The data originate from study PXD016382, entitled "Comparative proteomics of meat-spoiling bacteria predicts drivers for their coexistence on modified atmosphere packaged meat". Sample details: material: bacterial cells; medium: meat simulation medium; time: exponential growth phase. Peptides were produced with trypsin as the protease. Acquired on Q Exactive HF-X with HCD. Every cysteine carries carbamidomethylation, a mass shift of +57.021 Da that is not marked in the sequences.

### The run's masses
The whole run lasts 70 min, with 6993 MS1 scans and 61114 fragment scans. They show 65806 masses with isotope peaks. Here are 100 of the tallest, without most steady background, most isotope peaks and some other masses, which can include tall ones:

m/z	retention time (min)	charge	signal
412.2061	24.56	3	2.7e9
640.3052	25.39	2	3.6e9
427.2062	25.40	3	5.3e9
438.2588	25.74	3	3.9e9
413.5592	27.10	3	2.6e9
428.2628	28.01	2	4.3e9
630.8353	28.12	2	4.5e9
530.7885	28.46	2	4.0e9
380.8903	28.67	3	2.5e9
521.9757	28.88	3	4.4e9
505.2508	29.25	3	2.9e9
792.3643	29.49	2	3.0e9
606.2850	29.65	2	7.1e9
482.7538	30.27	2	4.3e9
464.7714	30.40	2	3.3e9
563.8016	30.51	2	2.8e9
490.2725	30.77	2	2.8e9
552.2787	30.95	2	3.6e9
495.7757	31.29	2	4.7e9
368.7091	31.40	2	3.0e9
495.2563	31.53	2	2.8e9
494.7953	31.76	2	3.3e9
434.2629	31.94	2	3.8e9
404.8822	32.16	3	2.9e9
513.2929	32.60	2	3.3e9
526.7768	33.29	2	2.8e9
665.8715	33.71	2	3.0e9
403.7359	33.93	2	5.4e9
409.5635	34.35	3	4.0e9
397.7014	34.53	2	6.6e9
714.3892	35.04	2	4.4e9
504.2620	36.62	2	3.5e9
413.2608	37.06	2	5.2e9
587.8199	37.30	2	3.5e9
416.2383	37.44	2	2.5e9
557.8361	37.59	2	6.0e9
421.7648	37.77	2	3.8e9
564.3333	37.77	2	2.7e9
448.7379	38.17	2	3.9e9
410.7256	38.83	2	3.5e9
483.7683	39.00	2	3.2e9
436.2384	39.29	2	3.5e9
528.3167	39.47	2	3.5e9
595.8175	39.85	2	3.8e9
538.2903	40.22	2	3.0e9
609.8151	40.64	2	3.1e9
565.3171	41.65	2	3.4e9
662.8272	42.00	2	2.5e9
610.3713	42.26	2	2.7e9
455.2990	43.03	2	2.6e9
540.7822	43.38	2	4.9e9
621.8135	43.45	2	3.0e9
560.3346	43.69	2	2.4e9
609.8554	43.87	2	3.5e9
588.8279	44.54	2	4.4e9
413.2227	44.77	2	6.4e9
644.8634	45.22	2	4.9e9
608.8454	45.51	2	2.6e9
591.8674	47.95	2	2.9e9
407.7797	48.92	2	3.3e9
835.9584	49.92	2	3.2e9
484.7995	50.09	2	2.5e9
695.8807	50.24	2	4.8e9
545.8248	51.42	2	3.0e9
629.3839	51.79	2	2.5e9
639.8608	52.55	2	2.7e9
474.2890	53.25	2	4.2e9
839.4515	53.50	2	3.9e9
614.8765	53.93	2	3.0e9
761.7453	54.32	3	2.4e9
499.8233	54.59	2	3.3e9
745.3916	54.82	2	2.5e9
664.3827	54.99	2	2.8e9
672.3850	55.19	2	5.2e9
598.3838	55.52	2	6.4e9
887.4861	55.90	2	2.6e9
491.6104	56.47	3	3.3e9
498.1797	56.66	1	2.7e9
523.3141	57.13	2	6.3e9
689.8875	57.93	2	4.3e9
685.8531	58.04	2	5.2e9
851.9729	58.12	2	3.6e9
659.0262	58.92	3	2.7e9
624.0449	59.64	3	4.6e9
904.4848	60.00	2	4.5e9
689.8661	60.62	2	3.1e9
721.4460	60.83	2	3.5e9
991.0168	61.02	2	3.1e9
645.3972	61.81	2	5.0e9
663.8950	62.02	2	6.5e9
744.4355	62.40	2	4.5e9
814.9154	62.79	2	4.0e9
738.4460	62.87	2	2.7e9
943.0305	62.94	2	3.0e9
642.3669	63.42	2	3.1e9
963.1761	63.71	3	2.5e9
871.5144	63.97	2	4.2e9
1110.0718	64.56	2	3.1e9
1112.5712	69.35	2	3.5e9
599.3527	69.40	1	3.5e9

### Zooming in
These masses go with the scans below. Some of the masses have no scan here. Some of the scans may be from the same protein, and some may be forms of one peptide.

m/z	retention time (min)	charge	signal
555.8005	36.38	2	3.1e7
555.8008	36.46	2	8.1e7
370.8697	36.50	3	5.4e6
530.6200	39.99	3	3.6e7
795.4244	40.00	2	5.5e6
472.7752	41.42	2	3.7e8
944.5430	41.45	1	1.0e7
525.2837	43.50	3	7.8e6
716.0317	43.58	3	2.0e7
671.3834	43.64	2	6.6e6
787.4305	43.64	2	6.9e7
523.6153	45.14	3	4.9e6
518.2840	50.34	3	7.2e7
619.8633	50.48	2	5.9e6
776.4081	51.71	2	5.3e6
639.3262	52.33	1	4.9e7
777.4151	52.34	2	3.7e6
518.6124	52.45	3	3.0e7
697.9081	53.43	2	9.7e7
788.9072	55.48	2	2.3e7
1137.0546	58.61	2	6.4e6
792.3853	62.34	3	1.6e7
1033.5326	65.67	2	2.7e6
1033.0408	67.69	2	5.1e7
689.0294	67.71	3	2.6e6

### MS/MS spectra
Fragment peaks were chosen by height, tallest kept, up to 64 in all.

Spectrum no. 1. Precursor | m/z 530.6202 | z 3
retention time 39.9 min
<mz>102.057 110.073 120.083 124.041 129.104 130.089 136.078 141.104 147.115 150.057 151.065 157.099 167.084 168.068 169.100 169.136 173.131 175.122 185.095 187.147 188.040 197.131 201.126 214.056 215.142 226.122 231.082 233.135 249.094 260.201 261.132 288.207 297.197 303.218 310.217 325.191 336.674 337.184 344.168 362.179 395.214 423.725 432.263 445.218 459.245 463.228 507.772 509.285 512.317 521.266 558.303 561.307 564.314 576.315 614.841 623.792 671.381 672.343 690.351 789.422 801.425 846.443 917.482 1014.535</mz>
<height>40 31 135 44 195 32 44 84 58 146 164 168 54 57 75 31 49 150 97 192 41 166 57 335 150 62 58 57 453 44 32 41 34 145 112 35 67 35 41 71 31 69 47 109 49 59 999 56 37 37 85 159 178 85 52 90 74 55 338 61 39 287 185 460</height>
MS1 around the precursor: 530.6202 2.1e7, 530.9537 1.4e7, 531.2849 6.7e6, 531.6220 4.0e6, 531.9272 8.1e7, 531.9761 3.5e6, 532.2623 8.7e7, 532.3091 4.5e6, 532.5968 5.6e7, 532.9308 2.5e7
Annotated peaks: y1 +R at 175.12 | y2 +K at 303.22 | y3 +E at 432.26 | y4 +E at 561.31 | y5 +E at 690.35 | y6 +V at 789.42 | y6++ at 395.21 | y7 +G at 846.44 | y7++ at 423.73 | y8 +A at 917.48 | y8++ at 459.25 | y9 +P at 1014.54 | y9++ at 507.77 | y10++ +L at 564.31 | y11++ +T at 614.84 | y12++ +I at 671.38 | b2 +TM(ox) at 249.09 | b3 +I at 362.18 | b4 +T at 463.23 | b5 +L at 576.32 | b8 +PAG at 801.43 | y5-H2O at 672.34 | y5-H2O++ at 336.67 | b2-CH4SO at 185.10 | b2-H2O at 231.08 | b3-H2O at 344.17 | b4-H2O at 445.22 | b5-CH4SO at 512.32 | b5-H2O at 558.30 | precursor-CH4SO+++ at 509.29 | int GV-CO at 129.10 | int PA-CO at 141.10 | int GV at 157.10 | int PA at 169.10 | int IT-CO at 187.15 | int IT-H2O at 197.13 | int IT at 215.14 | int PAG at 226.12 | int M(ox)I-CO at 233.14 | int M(ox)I at 261.13 | int PAGV at 325.19 | E immonium at 102.06
ID: TM(ox)ITLPAGVEEEKR (0.99)

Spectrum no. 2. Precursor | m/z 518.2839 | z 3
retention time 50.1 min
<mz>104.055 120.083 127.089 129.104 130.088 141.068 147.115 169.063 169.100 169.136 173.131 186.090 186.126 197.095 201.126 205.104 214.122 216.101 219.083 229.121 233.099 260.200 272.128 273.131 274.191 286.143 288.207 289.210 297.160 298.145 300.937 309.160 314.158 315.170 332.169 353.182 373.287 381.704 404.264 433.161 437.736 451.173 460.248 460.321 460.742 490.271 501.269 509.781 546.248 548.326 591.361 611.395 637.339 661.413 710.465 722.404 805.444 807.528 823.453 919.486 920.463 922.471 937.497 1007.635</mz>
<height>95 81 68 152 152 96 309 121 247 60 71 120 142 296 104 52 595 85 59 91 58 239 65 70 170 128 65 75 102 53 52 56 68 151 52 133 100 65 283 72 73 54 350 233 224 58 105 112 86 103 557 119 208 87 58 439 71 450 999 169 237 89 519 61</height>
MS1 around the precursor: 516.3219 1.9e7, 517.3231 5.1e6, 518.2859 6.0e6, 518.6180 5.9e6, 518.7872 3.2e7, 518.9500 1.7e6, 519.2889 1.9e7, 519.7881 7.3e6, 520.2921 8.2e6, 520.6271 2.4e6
Annotated peaks: y1 +K at 147.12 | y2 +L at 260.20 | y3 +L at 373.29 | y5 +TH at 611.40 | y6 +V at 710.47 | y7++ +P at 404.26 | y9 +SL at 1007.64 | b2 +AN at 186.09 | y1-H2O at 129.10 | y1-NH3 at 130.09 | b2-NH3 at 169.06 | M immonium at 104.06
ID: ANGGDMSLPVTHLLK (0.99)
Probably co-isolated: VNTMMSILK (2+), giving b2 at 214.12 | b3 at 315.17 | y4 at 460.32 | y5 at 591.36 | y6 at 722.40 | y7 at 823.45 | y8 at 937.50

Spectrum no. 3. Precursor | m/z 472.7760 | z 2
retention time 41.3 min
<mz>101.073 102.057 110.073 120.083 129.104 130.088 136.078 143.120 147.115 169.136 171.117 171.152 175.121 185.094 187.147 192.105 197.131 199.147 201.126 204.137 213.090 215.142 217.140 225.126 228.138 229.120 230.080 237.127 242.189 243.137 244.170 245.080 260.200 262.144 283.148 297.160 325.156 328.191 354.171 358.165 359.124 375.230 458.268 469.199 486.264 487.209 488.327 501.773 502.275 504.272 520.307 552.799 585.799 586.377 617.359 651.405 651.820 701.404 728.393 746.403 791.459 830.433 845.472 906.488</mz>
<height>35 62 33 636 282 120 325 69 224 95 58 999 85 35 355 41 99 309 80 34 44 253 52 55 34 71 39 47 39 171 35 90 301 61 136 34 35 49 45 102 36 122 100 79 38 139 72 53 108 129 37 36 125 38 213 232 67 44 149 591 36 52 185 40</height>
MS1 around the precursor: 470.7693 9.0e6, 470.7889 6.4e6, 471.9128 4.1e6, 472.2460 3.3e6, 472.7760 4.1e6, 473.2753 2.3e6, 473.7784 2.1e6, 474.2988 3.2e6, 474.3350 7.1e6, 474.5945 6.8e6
Annotated peaks: y1 +K at 147.12 | y2 +L at 260.20 | y3 +D at 375.23 | y4 +E at 504.27 | y5 +I at 617.36 | y6 +E at 746.40 | y7 +V at 845.47 | b2 +VV at 199.15 | b3 +E at 328.19 | y1-H2O at 129.10 | y1-NH3 at 130.09 | y2-H2O at 242.19 | y4-H2O at 486.26 | y6-H2O at 728.39 | a2 at 171.15 | int VE-CO at 201.13 | int EI-CO at 215.14 | int EI-H2O at 225.13 | int VE at 229.12 | int EI at 243.14 | int ED at 245.08 | int IED at 358.17 | int EIED at 487.21 | E immonium at 102.06
ID: VVEIEDLK (0.99)

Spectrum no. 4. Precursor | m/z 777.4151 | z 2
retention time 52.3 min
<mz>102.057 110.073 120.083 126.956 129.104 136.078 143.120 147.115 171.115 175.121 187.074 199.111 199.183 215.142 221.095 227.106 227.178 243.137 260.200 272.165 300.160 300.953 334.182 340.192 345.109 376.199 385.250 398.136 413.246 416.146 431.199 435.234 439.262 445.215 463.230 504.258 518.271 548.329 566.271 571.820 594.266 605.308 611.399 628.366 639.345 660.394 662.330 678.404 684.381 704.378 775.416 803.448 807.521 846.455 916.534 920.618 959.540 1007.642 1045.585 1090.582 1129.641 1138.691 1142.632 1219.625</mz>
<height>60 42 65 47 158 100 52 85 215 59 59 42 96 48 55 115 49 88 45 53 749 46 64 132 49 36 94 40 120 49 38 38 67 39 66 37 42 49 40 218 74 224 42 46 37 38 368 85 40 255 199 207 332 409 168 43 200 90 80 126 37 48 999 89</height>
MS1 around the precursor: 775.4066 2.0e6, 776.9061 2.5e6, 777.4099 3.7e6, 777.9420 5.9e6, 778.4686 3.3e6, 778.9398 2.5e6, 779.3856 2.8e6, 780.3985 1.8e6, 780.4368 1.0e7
Compared with scan 2, the neutral mass is about 0.99 Da heavier. Shared peaks include that scan's y1, y2, y5 and y9. Moved by the same mass: that scan's b2 to 187.07.
Annotated peaks: y1 +K at 147.12 | y2 +L at 260.20 | y5 +THL at 611.40 | y7 +PV at 807.52 | y9 +SL at 1007.64 | y10 +M at 1138.69 | y13++ +GGD at 684.38 | b2 +AN(deam) at 187.07 | b5 +GGD at 416.15 | y1-H2O at 129.10 | b5-H2O at 398.14 | H immonium at 110.07
ID: AN(deam)GGDMSLPVTHLLK (0.90)

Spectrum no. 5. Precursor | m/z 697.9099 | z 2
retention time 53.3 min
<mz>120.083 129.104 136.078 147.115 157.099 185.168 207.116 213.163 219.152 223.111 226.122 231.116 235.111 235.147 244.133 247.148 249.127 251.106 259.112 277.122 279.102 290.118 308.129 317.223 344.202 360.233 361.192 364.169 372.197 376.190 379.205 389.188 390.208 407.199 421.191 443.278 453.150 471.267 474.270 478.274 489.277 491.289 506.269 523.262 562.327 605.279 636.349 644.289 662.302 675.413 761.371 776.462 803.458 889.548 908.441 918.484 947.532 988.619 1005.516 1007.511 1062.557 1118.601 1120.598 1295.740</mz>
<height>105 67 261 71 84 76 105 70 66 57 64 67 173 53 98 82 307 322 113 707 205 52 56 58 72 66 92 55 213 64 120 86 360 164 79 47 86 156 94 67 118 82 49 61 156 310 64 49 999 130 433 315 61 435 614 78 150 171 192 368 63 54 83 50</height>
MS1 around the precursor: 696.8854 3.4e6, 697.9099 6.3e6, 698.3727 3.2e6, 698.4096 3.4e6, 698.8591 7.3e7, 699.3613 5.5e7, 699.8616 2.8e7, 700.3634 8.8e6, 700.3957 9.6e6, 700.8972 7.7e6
Annotated peaks: y1 +K at 147.12 | y3 +GL at 317.22 | y5 +SS at 491.29 | y6 +A at 562.33 | y7 +I at 675.41 | y8 +T at 776.46 | y9 +L at 889.55 | y10 +V at 988.62 | y13 +GSY at 1295.74 | b2 +VG at 157.10 | b3 +S at 244.13 | b4 +Y at 407.20 | b5 +V at 506.27 | b3-H2O at 226.12 | b4-H2O at 389.19 | a2 at 129.10 | a4 at 379.21 | a5 at 478.27 | int GSY-H2O at 290.12 | int GSY at 308.13 | Y immonium at 136.08
ID: VGSYVLTIASSGLK (0.99)
Probably co-isolated: EFIVFVGPSGCGK (2+), giving b2 at 277.12 | y3 at 364.17 | b3 at 390.21 | y4 at 421.19 | b4 at 489.28 | y6 at 605.28 | b5 at 636.35 | y7 at 662.30 | y8 at 761.37 | y9 at 908.44 | y10 at 1007.51 | y11 at 1120.60

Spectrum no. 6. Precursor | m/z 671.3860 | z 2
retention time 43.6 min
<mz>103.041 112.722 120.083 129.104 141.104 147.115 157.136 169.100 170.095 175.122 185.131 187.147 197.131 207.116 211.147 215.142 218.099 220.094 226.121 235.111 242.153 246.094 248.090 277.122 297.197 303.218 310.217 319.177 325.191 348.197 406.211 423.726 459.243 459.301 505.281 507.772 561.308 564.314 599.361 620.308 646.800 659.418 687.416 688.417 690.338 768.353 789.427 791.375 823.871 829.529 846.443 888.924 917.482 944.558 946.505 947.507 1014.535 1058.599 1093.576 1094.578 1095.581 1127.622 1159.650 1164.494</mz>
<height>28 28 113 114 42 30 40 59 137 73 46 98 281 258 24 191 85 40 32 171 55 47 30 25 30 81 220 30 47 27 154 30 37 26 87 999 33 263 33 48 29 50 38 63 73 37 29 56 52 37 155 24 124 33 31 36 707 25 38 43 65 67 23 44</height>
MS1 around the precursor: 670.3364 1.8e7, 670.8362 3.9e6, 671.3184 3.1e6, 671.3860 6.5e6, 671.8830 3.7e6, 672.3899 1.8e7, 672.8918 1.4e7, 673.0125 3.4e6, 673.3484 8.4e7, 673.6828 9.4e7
Relative to scan 1, the neutral mass is about 248.08 Da lighter. The peaks in common include scan 1's y6, y7, y7++, y8, y8++, y9, y9++ and y10++. Shifted by that mass: scan 1's b4 to 215.14 (b2 here).
Annotated peaks: y1 +R at 175.12 | y2 +K at 303.22 | y4 +EE at 561.31 | y6 +VE at 789.43 | y7 +G at 846.44 | y7++ at 423.73 | y8 +A at 917.48 | y8++ at 459.24 | y9 +P at 1014.54 | y9++ at 507.77 | y10 +L at 1127.62 | y10++ at 564.31 | b2 +IT at 215.14 | b2-H2O at 197.13 | b3-H2O at 310.22 | a2 at 187.15 | int PA-CO at 141.10 | int PA at 169.10 | int LP at 211.15 | int PAG at 226.12 | int PAGV at 325.19
ID: ITLPAGVEEEKR (0.99)

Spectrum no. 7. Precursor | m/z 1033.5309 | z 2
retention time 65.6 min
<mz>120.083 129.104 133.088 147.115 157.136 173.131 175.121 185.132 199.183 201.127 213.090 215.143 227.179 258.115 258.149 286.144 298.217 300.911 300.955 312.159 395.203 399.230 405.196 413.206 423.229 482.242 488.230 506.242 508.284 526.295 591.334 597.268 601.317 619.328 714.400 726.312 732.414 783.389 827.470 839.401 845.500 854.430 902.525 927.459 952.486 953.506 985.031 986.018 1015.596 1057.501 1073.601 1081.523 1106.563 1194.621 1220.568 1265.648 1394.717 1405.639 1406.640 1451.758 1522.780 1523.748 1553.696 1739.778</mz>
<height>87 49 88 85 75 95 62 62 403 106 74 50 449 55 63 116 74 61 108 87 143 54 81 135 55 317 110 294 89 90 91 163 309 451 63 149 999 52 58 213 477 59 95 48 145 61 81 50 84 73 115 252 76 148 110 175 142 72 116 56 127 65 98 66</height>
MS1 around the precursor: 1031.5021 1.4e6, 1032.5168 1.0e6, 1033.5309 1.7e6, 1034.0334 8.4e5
Annotated peaks: y1 +R at 175.12 | y3 +GY at 395.20 | y4 +S at 482.24 | y5 +N(deam) at 597.27 | y6 +E at 726.31 | y7 +L at 839.40 | y8 +I at 952.49 | y9 +E at 1081.52 | y10 +I at 1194.62 | y11 +A at 1265.65 | y12 +E at 1394.72 | y13 +Q at 1522.78 | b2-H2O at 213.09 | b3-H2O at 312.16 | b4-H2O at 413.21 | b5-H2O at 526.30 | b7-H2O at 783.39 | b8-H2O at 854.43 | b13-H2O at 1451.76
ID: ETVTLQEAIEILEN(deam)SGYR (0.99)

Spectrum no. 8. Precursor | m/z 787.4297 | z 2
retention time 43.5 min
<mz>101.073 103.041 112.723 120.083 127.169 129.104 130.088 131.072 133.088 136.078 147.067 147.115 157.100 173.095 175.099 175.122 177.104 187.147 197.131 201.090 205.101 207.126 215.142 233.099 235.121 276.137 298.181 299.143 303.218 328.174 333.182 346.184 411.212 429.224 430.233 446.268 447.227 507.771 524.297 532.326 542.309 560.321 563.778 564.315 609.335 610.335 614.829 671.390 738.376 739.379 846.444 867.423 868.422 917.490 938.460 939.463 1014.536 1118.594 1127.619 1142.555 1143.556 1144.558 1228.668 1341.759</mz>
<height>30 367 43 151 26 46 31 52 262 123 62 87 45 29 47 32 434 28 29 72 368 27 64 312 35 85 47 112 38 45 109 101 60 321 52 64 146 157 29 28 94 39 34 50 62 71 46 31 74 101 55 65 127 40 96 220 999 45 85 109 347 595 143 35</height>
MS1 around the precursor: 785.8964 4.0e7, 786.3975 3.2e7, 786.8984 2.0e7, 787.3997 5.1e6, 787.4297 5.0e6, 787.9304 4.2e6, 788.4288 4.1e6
Compared with scan 1, the neutral mass is about 15.99 Da lighter. Recurring here: scan 1's y1, y2, y7, y8, y9, y9++, y10++ and y12++. Moved by the same mass: that scan's b2 to 233.10, b3 to 346.18, b4 to 447.23, b5 to 560.32.
Annotated peaks: y1 +R at 175.12 | y2 +K at 303.22 | y7 at 846.44 | y8 +A at 917.49 | y9 +P at 1014.54 | y9++ at 507.77 | y10 +L at 1127.62 | y10++ at 564.32 | y11 +T at 1228.67 | y12 +I at 1341.76 | y12++ at 671.39 | b2 +TM at 233.10 | b3 +I at 346.18 | b4 +T at 447.23 | b5 +L at 560.32 | b3-H2O at 328.17 | b4-H2O at 429.22 | b5-H2O at 542.31 | a2 at 205.10 | a5 at 532.33 | int GV-CO at 129.10 | int GV at 157.10 | int IT-CO at 187.15 | int IT-H2O at 197.13 | int IT at 215.14
ID: TMITLPAGVEEEKR (0.99)

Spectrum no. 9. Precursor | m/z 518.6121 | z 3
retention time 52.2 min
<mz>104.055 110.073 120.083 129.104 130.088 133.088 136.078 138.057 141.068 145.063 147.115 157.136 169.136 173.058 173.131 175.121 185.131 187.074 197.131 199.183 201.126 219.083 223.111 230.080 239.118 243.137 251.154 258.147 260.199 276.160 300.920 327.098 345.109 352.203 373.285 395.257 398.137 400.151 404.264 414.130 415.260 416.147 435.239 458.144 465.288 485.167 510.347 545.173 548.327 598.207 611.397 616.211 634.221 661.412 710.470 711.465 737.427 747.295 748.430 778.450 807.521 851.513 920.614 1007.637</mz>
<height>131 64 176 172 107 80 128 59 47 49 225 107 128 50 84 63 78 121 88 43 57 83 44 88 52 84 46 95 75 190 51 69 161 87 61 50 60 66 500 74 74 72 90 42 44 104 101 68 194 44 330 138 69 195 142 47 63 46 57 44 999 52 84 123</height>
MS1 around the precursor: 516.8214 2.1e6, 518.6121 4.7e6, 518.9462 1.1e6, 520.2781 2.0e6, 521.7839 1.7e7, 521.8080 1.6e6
Same neutral mass as scan 4, at another charge and at about the same time. Recurring here: scan 4's b2, b5, y1, y2, y5, y7 and y9.
Annotated peaks: y1 +K at 147.12 | y2 +L at 260.20 | y3 +L at 373.29 | y4 +H at 510.35 | y5 +T at 611.40 | y6 +V at 710.47 | y7 +P at 807.52 | y7++ at 404.26 | y8 +L at 920.61 | y9 +S at 1007.64 | b2 +AN(deam) at 187.07 | b5 +GGD at 416.15 | b7 +MS at 634.22 | y1-H2O at 129.10 | y1-NH3 at 130.09 | y7-H2O++ at 395.26 | b5-H2O at 398.14 | b7-H2O at 616.21 | int N(deam)G-CO at 145.06 | int PV-CO at 169.14 | int N(deam)G at 173.06 | int SL-CO at 173.13 | int PV at 197.13 | int SL at 201.13 | int MS at 219.08 | int N(deam)GG at 230.08 | int TH at 239.12 | int HL at 251.15 | int N(deam)GGD at 345.11 | int THL at 352.20 | int PVTH at 435.24 | int THLL at 465.29 | int PVTHL at 548.33 | int PVTHLL at 661.41 | M immonium at 104.06 | H immonium at 110.07
ID: AN(deam)GGDMSLPVTHLLK (0.98)

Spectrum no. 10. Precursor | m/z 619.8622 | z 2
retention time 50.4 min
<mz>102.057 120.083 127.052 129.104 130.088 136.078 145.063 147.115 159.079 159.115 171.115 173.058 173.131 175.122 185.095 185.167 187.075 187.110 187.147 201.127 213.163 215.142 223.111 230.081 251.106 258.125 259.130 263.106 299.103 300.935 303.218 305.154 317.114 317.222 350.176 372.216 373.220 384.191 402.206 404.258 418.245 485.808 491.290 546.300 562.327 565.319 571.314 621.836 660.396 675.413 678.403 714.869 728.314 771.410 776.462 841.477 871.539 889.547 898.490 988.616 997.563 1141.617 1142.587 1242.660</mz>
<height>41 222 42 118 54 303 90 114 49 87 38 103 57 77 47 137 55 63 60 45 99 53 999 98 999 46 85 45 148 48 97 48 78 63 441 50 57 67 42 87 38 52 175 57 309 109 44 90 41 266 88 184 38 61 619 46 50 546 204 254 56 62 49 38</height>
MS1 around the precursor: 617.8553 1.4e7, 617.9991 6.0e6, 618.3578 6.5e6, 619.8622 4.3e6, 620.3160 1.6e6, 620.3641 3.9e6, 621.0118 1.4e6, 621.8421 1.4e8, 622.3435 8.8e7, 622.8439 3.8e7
Against scan 5, this peptide measures about 156.10 Da lighter. Recurring here: scan 5's y1, y3, y5, y6, y7, y8, y9 and y10. Shifted by that mass: that scan's b4 to 251.11 (b2 here), b5 to 350.18 (b3 here).
Annotated peaks: y1 +K at 147.12 | y3 +GL at 317.22 | y4 +S at 404.26 | y5 +S at 491.29 | y6 +A at 562.33 | y7 +I at 675.41 | y8 +T at 776.46 | y9 +L at 889.55 | y10 +V at 988.62 | b2 +SY at 251.11 | b3 +V at 350.18 | y1-H2O at 129.10 | y1-NH3 at 130.09 | y9-H2O at 871.54 | y10-H2O++ at 485.81 | b5-H2O at 546.30 | a2 at 223.11 | int SG-H2O at 127.05 | int SG at 145.06 | int AS at 159.08 | int GL at 171.12 | int VL-CO at 185.17 | int LT-CO at 187.15 | int VL at 213.16 | int LT at 215.14 | Y immonium at 136.08
ID: SYVLTIASSGLK (0.99)

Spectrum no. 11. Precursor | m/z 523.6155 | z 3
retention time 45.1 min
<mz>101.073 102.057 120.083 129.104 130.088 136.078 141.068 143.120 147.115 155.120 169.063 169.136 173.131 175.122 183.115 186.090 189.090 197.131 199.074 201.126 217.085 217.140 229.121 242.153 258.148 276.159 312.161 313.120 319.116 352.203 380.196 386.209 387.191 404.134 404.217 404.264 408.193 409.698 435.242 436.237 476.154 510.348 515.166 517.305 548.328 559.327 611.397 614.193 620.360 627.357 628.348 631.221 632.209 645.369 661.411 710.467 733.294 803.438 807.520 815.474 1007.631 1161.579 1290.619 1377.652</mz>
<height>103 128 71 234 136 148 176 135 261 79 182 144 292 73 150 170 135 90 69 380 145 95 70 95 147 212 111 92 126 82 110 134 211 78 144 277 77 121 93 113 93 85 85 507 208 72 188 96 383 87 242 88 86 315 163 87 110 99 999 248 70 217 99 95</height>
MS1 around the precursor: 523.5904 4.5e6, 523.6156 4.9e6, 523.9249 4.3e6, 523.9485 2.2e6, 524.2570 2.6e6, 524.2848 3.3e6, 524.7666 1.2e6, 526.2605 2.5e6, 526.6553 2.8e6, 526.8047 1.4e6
Compared with scan 2, the neutral mass is about 15.99 Da heavier. Shared peaks include that scan's b2, y1, y5, y6, y7++ and y9.
Annotated peaks: y1 +K at 147.12 | y4 +HLL at 510.35 | y5 +T at 611.40 | y6 +V at 710.47 | y7 +P at 807.52 | y7++ at 404.26 | y9 +SL at 1007.63 | b2 +AN at 186.09 | y1-H2O at 129.10 | y1-NH3 at 130.09 | b2-NH3 at 169.06 | b7-H2O at 631.22 | b7-NH3 at 632.21 | int THL at 352.20 | int PVTH at 435.24 | int PVTHL at 548.33 | int PVTHLL at 661.41
ID: ANGGDM(ox)SLPVTHLLK (0.99)

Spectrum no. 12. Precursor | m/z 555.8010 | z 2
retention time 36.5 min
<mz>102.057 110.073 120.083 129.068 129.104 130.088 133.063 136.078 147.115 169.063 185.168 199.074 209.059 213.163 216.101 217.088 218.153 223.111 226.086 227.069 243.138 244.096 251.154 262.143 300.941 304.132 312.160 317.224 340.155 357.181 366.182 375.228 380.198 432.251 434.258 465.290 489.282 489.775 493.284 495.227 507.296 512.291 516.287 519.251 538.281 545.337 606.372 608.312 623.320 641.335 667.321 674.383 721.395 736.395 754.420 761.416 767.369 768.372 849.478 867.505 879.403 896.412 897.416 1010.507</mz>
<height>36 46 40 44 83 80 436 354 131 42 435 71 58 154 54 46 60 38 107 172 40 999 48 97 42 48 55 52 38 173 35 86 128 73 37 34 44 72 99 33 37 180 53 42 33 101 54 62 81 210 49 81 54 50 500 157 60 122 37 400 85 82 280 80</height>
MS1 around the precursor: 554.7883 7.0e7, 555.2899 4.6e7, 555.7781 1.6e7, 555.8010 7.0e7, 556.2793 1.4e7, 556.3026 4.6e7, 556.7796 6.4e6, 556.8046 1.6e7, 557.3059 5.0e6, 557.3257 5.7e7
Annotated peaks: y1 +K at 147.12 | y2 +D at 262.14 | y3 +L at 375.23 | y4 +H at 512.29 | y5 +E at 641.34 | y6 +I at 754.42 | y7 +I at 867.51 | y7++ at 434.26 | b2 +DQ at 244.10 | b3 +I at 357.18 | y1-H2O at 129.10 | y1-NH3 at 130.09 | y5-H2O at 623.32 | y8-H2O++ at 489.28 | y8-NH3++ at 489.78 | b2-H2O at 226.09 | b2-NH3 at 227.07 | b3-NH3 at 340.16 | a2 at 216.10 | int IE at 243.14 | int HL at 251.15 | int HLD at 366.18 | int IEH at 380.20 | int IIEH at 493.28 | int EHLD at 495.23 | E immonium at 102.06 | H immonium at 110.07
ID: DQIIEHLDK (0.99)

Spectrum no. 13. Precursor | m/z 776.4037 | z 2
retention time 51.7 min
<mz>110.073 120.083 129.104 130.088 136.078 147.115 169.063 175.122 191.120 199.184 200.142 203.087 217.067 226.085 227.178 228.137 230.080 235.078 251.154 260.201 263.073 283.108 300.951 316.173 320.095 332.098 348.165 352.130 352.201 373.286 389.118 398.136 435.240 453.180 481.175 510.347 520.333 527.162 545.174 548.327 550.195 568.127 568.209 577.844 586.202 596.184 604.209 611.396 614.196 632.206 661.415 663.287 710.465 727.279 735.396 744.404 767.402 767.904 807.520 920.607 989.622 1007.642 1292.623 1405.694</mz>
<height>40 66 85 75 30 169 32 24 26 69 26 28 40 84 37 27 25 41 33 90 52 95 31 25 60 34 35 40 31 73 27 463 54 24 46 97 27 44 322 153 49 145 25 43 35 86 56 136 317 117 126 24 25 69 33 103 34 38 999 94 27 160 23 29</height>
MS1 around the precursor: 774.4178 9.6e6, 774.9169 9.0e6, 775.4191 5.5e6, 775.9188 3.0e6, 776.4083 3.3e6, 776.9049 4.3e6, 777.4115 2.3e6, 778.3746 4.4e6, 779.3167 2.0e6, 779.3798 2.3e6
Compared with scan 11, the neutral mass is about 17.03 Da lighter. The peaks in common include that scan's y1, y4, y5, y6, y7 and y9. Moved by the same mass: scan 11's b2 to 169.06.
Annotated peaks: y1 +K at 147.12 | y2 +L at 260.20 | y3 +L at 373.29 | y4 +H at 510.35 | y5 +T at 611.40 | y6 +V at 710.47 | y7 +P at 807.52 | y8 +L at 920.61 | y9 +S at 1007.64 | y10++ +M(ox) at 577.84 | b2 +AN(-nh3) at 169.06 | b3 +G at 226.09 | b4 +G at 283.11 | b5 +D at 398.14 | b6 +M(ox) at 545.17 | b7 +S at 632.21 | b13 at 1292.62 | b14 +L at 1405.69 | y1-H2O at 129.10 | y1-NH3 at 130.09 | y9-H2O at 989.62 | b6-CH4SO at 481.18 | b6-H2O at 527.16 | b7-CH4SO at 568.21 | b7-H2O at 614.20 | b8-H2O at 727.28 | a7 at 604.21 | precursor-CH4SO++ at 744.40 | precursor-H2O++ at 767.40 | int LL-CO at 199.18 | int M(ox)S-H2O at 217.07 | int LL at 227.18 | int GGD at 230.08 | int M(ox)S at 235.08 | int HL at 251.15 | int DM(ox) at 263.07 | int GDM(ox) at 320.10 | int M(ox)SL at 348.17 | int THL at 352.20 | int PVTH at 435.24 | int PVTHL at 548.33 | int PVTHLL at 661.42 | H immonium at 110.07 | precursor-H2O++ isotope at 767.90
ID: AN(-nh3)GGDM(ox)SLPVTHLLK (0.70)

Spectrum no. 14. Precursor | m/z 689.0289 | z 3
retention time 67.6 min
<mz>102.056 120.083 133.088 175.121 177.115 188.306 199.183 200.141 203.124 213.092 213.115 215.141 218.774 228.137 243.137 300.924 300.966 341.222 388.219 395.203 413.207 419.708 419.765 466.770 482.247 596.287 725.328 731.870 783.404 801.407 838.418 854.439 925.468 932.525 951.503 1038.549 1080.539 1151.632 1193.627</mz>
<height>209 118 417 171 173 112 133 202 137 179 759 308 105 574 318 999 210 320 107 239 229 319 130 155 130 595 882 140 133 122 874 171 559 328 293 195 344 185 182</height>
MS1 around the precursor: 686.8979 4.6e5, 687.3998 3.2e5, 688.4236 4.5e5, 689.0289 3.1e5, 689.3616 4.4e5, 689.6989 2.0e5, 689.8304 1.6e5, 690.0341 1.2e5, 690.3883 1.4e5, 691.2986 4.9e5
Against scan 7, the neutral mass is about 0.98 Da lighter. Recurring here: that scan's y1, y3 and y4. Moved by the same mass: that scan's y5 to 596.29, y6 to 725.33, y7 to 838.42, y8 to 951.50, y9 to 1080.54.
Annotated peaks: y1 +R at 175.12 | y3 +GY at 395.20 | y4 +S at 482.25 | y5 +N at 596.29 | y6 +E at 725.33 | y7 +L at 838.42 | y7++ at 419.71 | y8 +I at 951.50 | y9 +E at 1080.54 | y10 +I at 1193.63 | b7 at 801.41 | b2-H2O at 213.09 | b4-H2O at 413.21 | b7-H2O at 783.40 | b8-H2O at 854.44 | a1 at 102.06 | int TL at 215.14 | int IE at 243.14
ID: ETVTLQEAIEILENSGYR (0.99)

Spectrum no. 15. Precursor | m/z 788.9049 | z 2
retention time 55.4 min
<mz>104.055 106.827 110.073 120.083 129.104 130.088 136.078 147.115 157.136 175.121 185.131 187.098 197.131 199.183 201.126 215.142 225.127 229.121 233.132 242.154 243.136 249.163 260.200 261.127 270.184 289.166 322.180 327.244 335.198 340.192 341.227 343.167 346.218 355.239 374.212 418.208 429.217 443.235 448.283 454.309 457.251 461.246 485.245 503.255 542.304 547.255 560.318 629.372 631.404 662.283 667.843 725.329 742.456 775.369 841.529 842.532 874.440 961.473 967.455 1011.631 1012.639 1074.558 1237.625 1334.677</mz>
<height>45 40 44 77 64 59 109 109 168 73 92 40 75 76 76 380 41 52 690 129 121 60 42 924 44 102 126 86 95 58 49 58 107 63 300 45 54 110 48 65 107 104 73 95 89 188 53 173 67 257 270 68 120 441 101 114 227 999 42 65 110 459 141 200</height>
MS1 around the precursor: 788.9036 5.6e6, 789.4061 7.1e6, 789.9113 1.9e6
Annotated peaks: y1 +R at 175.12 | y2 +N at 289.17 | y3 +E at 418.21 | y4 +E at 547.26 | y5 +D at 662.28 | y6 +L at 775.37 | y7 +V at 874.44 | y8 +S at 961.47 | y9 +I at 1074.56 | y10 +Y at 1237.63 | y11 +P at 1334.68 | y11++ at 667.84 | b2 +EL at 243.14 | b3 +P at 340.19 | b4 +Y at 503.26 | b2-H2O at 225.13 | b3-H2O at 322.18 | b4-H2O at 485.25 | a2 at 215.14 | int IS at 201.13 | int LD at 229.12 | int PY-CO at 233.13 | int PY at 261.13 | int LPY at 374.21 | int PYIS at 461.25 | int PYISV at 560.32 | Y immonium at 136.08
ID: ELPYISVLDEENR (0.99)

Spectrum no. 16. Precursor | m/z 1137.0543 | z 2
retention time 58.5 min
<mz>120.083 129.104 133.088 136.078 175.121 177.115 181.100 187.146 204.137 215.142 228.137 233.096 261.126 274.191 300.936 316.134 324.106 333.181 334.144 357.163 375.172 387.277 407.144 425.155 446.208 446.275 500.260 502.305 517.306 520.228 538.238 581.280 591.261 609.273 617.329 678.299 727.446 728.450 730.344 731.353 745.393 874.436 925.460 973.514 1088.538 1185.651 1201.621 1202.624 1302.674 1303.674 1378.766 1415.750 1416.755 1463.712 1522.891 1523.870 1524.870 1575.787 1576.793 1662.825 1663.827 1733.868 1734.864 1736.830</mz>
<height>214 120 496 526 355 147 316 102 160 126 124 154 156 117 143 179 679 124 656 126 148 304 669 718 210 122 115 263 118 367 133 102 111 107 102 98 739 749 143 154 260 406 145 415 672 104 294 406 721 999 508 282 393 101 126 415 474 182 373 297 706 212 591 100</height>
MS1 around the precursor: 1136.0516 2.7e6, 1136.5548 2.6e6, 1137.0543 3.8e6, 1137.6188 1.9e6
Annotated peaks: y1 +R at 175.12 | y2 +V at 274.19 | y3 +L at 387.28 | y4 +D at 502.31 | y5 +D at 617.33 | y6 +Q at 745.39 | y7 +E at 874.44 | y8 +V at 973.51 | y9 +D at 1088.54 | y10 +L at 1201.62 | y11 +T at 1302.67 | y12 +I at 1415.75 | y13 +C at 1575.79 | y14 +S at 1662.83 | y15 +A at 1733.87 | b2 +YC at 324.11 | b3 +T at 425.16 | b4 +I at 538.24 | b5 +A at 609.27 | b3-H2O at 407.14 | b4-H2O at 520.23 | b5-H2O at 591.26 | b6-H2O at 678.30 | a5 at 581.28 | int TI-CO at 187.15 | int TI at 215.14 | int CTI-H2O at 357.16 | int CTI at 375.17 | Y immonium at 136.08 | y10 isotope at 1202.62 | y11 isotope at 1303.67 | y12 isotope at 1416.76 | y13 isotope at 1576.79 | y14 isotope at 1663.83 | y15 isotope at 1734.86
ID: YCTIASCITLDVEQDDLVR isolated at M+2 (0.99)

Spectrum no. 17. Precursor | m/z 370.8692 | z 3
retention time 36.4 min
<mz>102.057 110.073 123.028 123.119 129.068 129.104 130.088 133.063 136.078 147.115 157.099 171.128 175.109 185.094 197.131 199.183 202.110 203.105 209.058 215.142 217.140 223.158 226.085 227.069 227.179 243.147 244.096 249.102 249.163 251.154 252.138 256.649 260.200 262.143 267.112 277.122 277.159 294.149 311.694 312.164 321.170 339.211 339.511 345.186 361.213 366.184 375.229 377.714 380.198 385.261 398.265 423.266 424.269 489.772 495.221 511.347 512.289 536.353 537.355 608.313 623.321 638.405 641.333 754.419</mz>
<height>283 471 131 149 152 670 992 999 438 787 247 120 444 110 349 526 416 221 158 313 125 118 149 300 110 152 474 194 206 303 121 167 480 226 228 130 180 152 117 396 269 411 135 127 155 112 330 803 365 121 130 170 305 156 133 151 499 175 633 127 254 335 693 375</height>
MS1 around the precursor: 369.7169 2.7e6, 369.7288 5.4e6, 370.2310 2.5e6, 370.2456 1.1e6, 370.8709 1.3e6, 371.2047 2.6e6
Same neutral mass as scan 12, at another charge and at about the same time. The peaks in common include that scan's b2, y1, y2, y3, y4, y5 and y6.
Annotated peaks: y1 +K at 147.12 | y2 +D at 262.14 | y3 +L at 375.23 | y4 +H at 512.29 | y4++ at 256.65 | y5 +E at 641.33 | y5++ at 321.17 | y6 +I at 754.42 | y6++ at 377.71 | b2 +DQ at 244.10 | y1-H2O at 129.10 | y1-NH3 at 130.09 | y5-H2O at 623.32 | y5-H2O++ at 312.16 | y8-NH3++ at 489.77 | b2-H2O at 226.09 | b2-NH3 at 227.07 | int HLD at 366.18 | int IEH at 380.20 | E immonium at 102.06 | H immonium at 110.07
ID: DQIIEHLDK (0.99)

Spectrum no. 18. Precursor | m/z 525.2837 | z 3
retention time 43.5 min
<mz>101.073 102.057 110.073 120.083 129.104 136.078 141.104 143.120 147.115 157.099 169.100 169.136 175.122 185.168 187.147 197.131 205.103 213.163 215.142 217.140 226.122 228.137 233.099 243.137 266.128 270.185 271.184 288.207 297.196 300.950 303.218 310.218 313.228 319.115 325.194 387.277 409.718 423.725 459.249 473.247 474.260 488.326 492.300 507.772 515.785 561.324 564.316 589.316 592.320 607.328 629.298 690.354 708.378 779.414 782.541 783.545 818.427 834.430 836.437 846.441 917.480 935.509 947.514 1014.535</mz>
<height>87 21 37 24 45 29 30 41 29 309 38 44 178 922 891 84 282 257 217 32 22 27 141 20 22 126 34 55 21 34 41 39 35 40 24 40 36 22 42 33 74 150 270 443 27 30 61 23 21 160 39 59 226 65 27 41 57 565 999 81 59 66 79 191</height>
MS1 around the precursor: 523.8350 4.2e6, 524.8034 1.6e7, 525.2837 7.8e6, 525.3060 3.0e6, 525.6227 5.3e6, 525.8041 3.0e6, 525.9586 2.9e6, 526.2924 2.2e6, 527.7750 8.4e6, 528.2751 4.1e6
Same neutral mass as scan 8, at another charge and at about the same time. Shared peaks include that scan's b2, y1, y2, y7, y8, y9, y9++ and y10++.
Annotated peaks: y1 +R at 175.12 | y2 +K at 303.22 | y5 +EEE at 690.35 | y7 +GV at 846.44 | y7++ at 423.73 | y8 +A at 917.48 | y8++ at 459.25 | y9 +P at 1014.54 | y9++ at 507.77 | y10++ +L at 564.32 | b2 +TM at 233.10 | a2 at 205.10 | E immonium at 102.06
ID: TMITLPAGVEEEKR (0.90)

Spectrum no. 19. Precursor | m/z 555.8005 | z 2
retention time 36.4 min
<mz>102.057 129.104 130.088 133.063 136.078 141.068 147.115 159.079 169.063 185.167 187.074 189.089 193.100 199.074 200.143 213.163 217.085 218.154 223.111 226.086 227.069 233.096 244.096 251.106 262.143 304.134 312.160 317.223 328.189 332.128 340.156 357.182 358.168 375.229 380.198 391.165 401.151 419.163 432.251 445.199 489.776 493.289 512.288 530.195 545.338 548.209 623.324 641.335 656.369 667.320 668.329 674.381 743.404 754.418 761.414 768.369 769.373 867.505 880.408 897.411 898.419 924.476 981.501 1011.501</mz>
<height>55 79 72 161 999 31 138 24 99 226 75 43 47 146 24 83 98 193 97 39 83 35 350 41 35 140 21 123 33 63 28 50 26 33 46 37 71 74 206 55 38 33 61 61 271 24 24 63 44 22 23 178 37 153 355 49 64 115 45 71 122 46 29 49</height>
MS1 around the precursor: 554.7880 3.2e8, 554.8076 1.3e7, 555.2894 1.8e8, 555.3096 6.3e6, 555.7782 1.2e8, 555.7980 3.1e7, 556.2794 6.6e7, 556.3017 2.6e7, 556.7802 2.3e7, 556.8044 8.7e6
The same neutral mass as scan 17, at another charge and at about the same time. The peaks in common include that scan's b2, y1, y2, y3, y4, y5 and y6.
Annotated peaks: y1 +K at 147.12 | y2 +D at 262.14 | y3 +L at 375.23 | y4 +H at 512.29 | y5 +E at 641.34 | y6 +I at 754.42 | y7 +I at 867.51 | b2 +DQ at 244.10 | b3 +I at 357.18 | y1-H2O at 129.10 | y1-NH3 at 130.09 | y5-H2O at 623.32 | y8-NH3++ at 489.78 | b2-H2O at 226.09 | b2-NH3 at 227.07 | b3-NH3 at 340.16 | int IEH at 380.20 | E immonium at 102.06
ID: DQIIEHLDK (0.99)

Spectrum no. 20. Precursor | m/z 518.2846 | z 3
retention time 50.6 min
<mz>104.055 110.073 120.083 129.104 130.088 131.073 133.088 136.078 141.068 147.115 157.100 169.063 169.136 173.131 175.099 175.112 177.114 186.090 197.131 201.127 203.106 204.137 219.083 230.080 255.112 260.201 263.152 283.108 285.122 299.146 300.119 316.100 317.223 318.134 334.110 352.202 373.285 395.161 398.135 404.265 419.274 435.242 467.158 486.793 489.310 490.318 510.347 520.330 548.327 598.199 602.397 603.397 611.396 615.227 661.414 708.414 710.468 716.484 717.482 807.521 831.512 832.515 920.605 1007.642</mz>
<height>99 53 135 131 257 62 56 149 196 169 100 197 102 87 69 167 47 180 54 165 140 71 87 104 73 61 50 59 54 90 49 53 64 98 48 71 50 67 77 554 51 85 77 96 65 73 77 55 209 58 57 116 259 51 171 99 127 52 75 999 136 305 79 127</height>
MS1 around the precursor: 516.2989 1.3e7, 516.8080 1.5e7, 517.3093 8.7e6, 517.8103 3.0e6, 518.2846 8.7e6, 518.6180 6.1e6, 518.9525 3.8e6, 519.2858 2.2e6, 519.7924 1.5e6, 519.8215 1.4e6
Same precursor as scan 2 and at about the same time. Shared peaks include that scan's b2, y1, y2, y3, y5, y6, y7++ and y9.
Annotated peaks: y1 +K at 147.12 | y2 +L at 260.20 | y3 +L at 373.29 | y4 +H at 510.35 | y5 +T at 611.40 | y6 +V at 710.47 | y7 +P at 807.52 | y7++ at 404.27 | y8 +L at 920.61 | y9 +S at 1007.64 | b2 +AN at 186.09 | y1-H2O at 129.10 | y1-NH3 at 130.09 | b2-NH3 at 169.06 | b4-NH3 at 283.11 | b5-NH3 at 398.14 | b7-H2O at 615.23 | int PV-CO at 169.14 | int SL-CO at 173.13 | int PV at 197.13 | int SL at 201.13 | int MS at 219.08 | int GGD at 230.08 | int DMS-H2O at 316.10 | int DMS at 334.11 | int THL at 352.20 | int PVTH at 435.24 | int PVTHL at 548.33 | int PVTHLL at 661.41 | M immonium at 104.06 | H immonium at 110.07
ID: ANGGDMSLPVTHLLK (0.99)
Probably co-isolated: TTDILATLGK (2+), giving b2 at 203.11 | y2 at 204.14 | y3 at 317.22 | b3 at 318.13 | y5 at 489.31 | y6 at 602.40

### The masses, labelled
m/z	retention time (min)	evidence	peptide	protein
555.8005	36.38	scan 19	DQIIEHLDK	cbpA
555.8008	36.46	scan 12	DQIIEHLDK	cbpA
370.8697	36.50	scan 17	DQIIEHLDK	cbpA
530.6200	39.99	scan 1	TM(ox)ITLPAGVEEEKR	cbpA
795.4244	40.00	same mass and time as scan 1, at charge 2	TM(ox)ITLPAGVEEEKR	cbpA
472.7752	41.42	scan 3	VVEIEDLK	cbpA
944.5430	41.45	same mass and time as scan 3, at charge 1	VVEIEDLK	cbpA
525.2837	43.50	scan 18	TMITLPAGVEEEKR	cbpA
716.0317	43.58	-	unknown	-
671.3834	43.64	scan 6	ITLPAGVEEEKR	cbpA
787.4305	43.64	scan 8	TMITLPAGVEEEKR	cbpA
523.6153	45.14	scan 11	ANGGDM(ox)SLPVTHLLK	cbpA
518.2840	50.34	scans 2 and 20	ANGGDMSLPVTHLLK	cbpA
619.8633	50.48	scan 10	SYVLTIASSGLK	cbpA
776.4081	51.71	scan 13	AN(-nh3)GGDM(ox)SLPVTHLLK (uncertain)	cbpA, if the peptide is right
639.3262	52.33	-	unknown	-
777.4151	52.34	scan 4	AN(deam)GGDMSLPVTHLLK	cbpA
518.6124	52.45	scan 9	AN(deam)GGDMSLPVTHLLK	cbpA
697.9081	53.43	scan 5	VGSYVLTIASSGLK	cbpA
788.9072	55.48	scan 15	ELPYISVLDEENR	cbpA
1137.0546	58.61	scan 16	YCTIASCITLDVEQDDLVR isolated at M+2	cbpA
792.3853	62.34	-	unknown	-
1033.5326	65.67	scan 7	ETVTLQEAIEILEN(deam)SGYR	cbpA
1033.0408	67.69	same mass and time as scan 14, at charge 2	ETVTLQEAIEILENSGYR	cbpA
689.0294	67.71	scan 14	ETVTLQEAIEILENSGYR	cbpA

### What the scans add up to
- Scans 1, 2, 3, 4, 5, 6, 7, 8, 9, 10, 11, 12, 14, 15, 16, 17, 18, 19 and 20: 10 peptides of Cyclic di-AMP binding protein CbpA (cbpA, A0A2R7ZVN0). These scans cover residues 18-35, 61-75, 96-108, 130-143, 156-174, 176-198 and 203-210 of its 213 residues. Scan 13 may belong here too.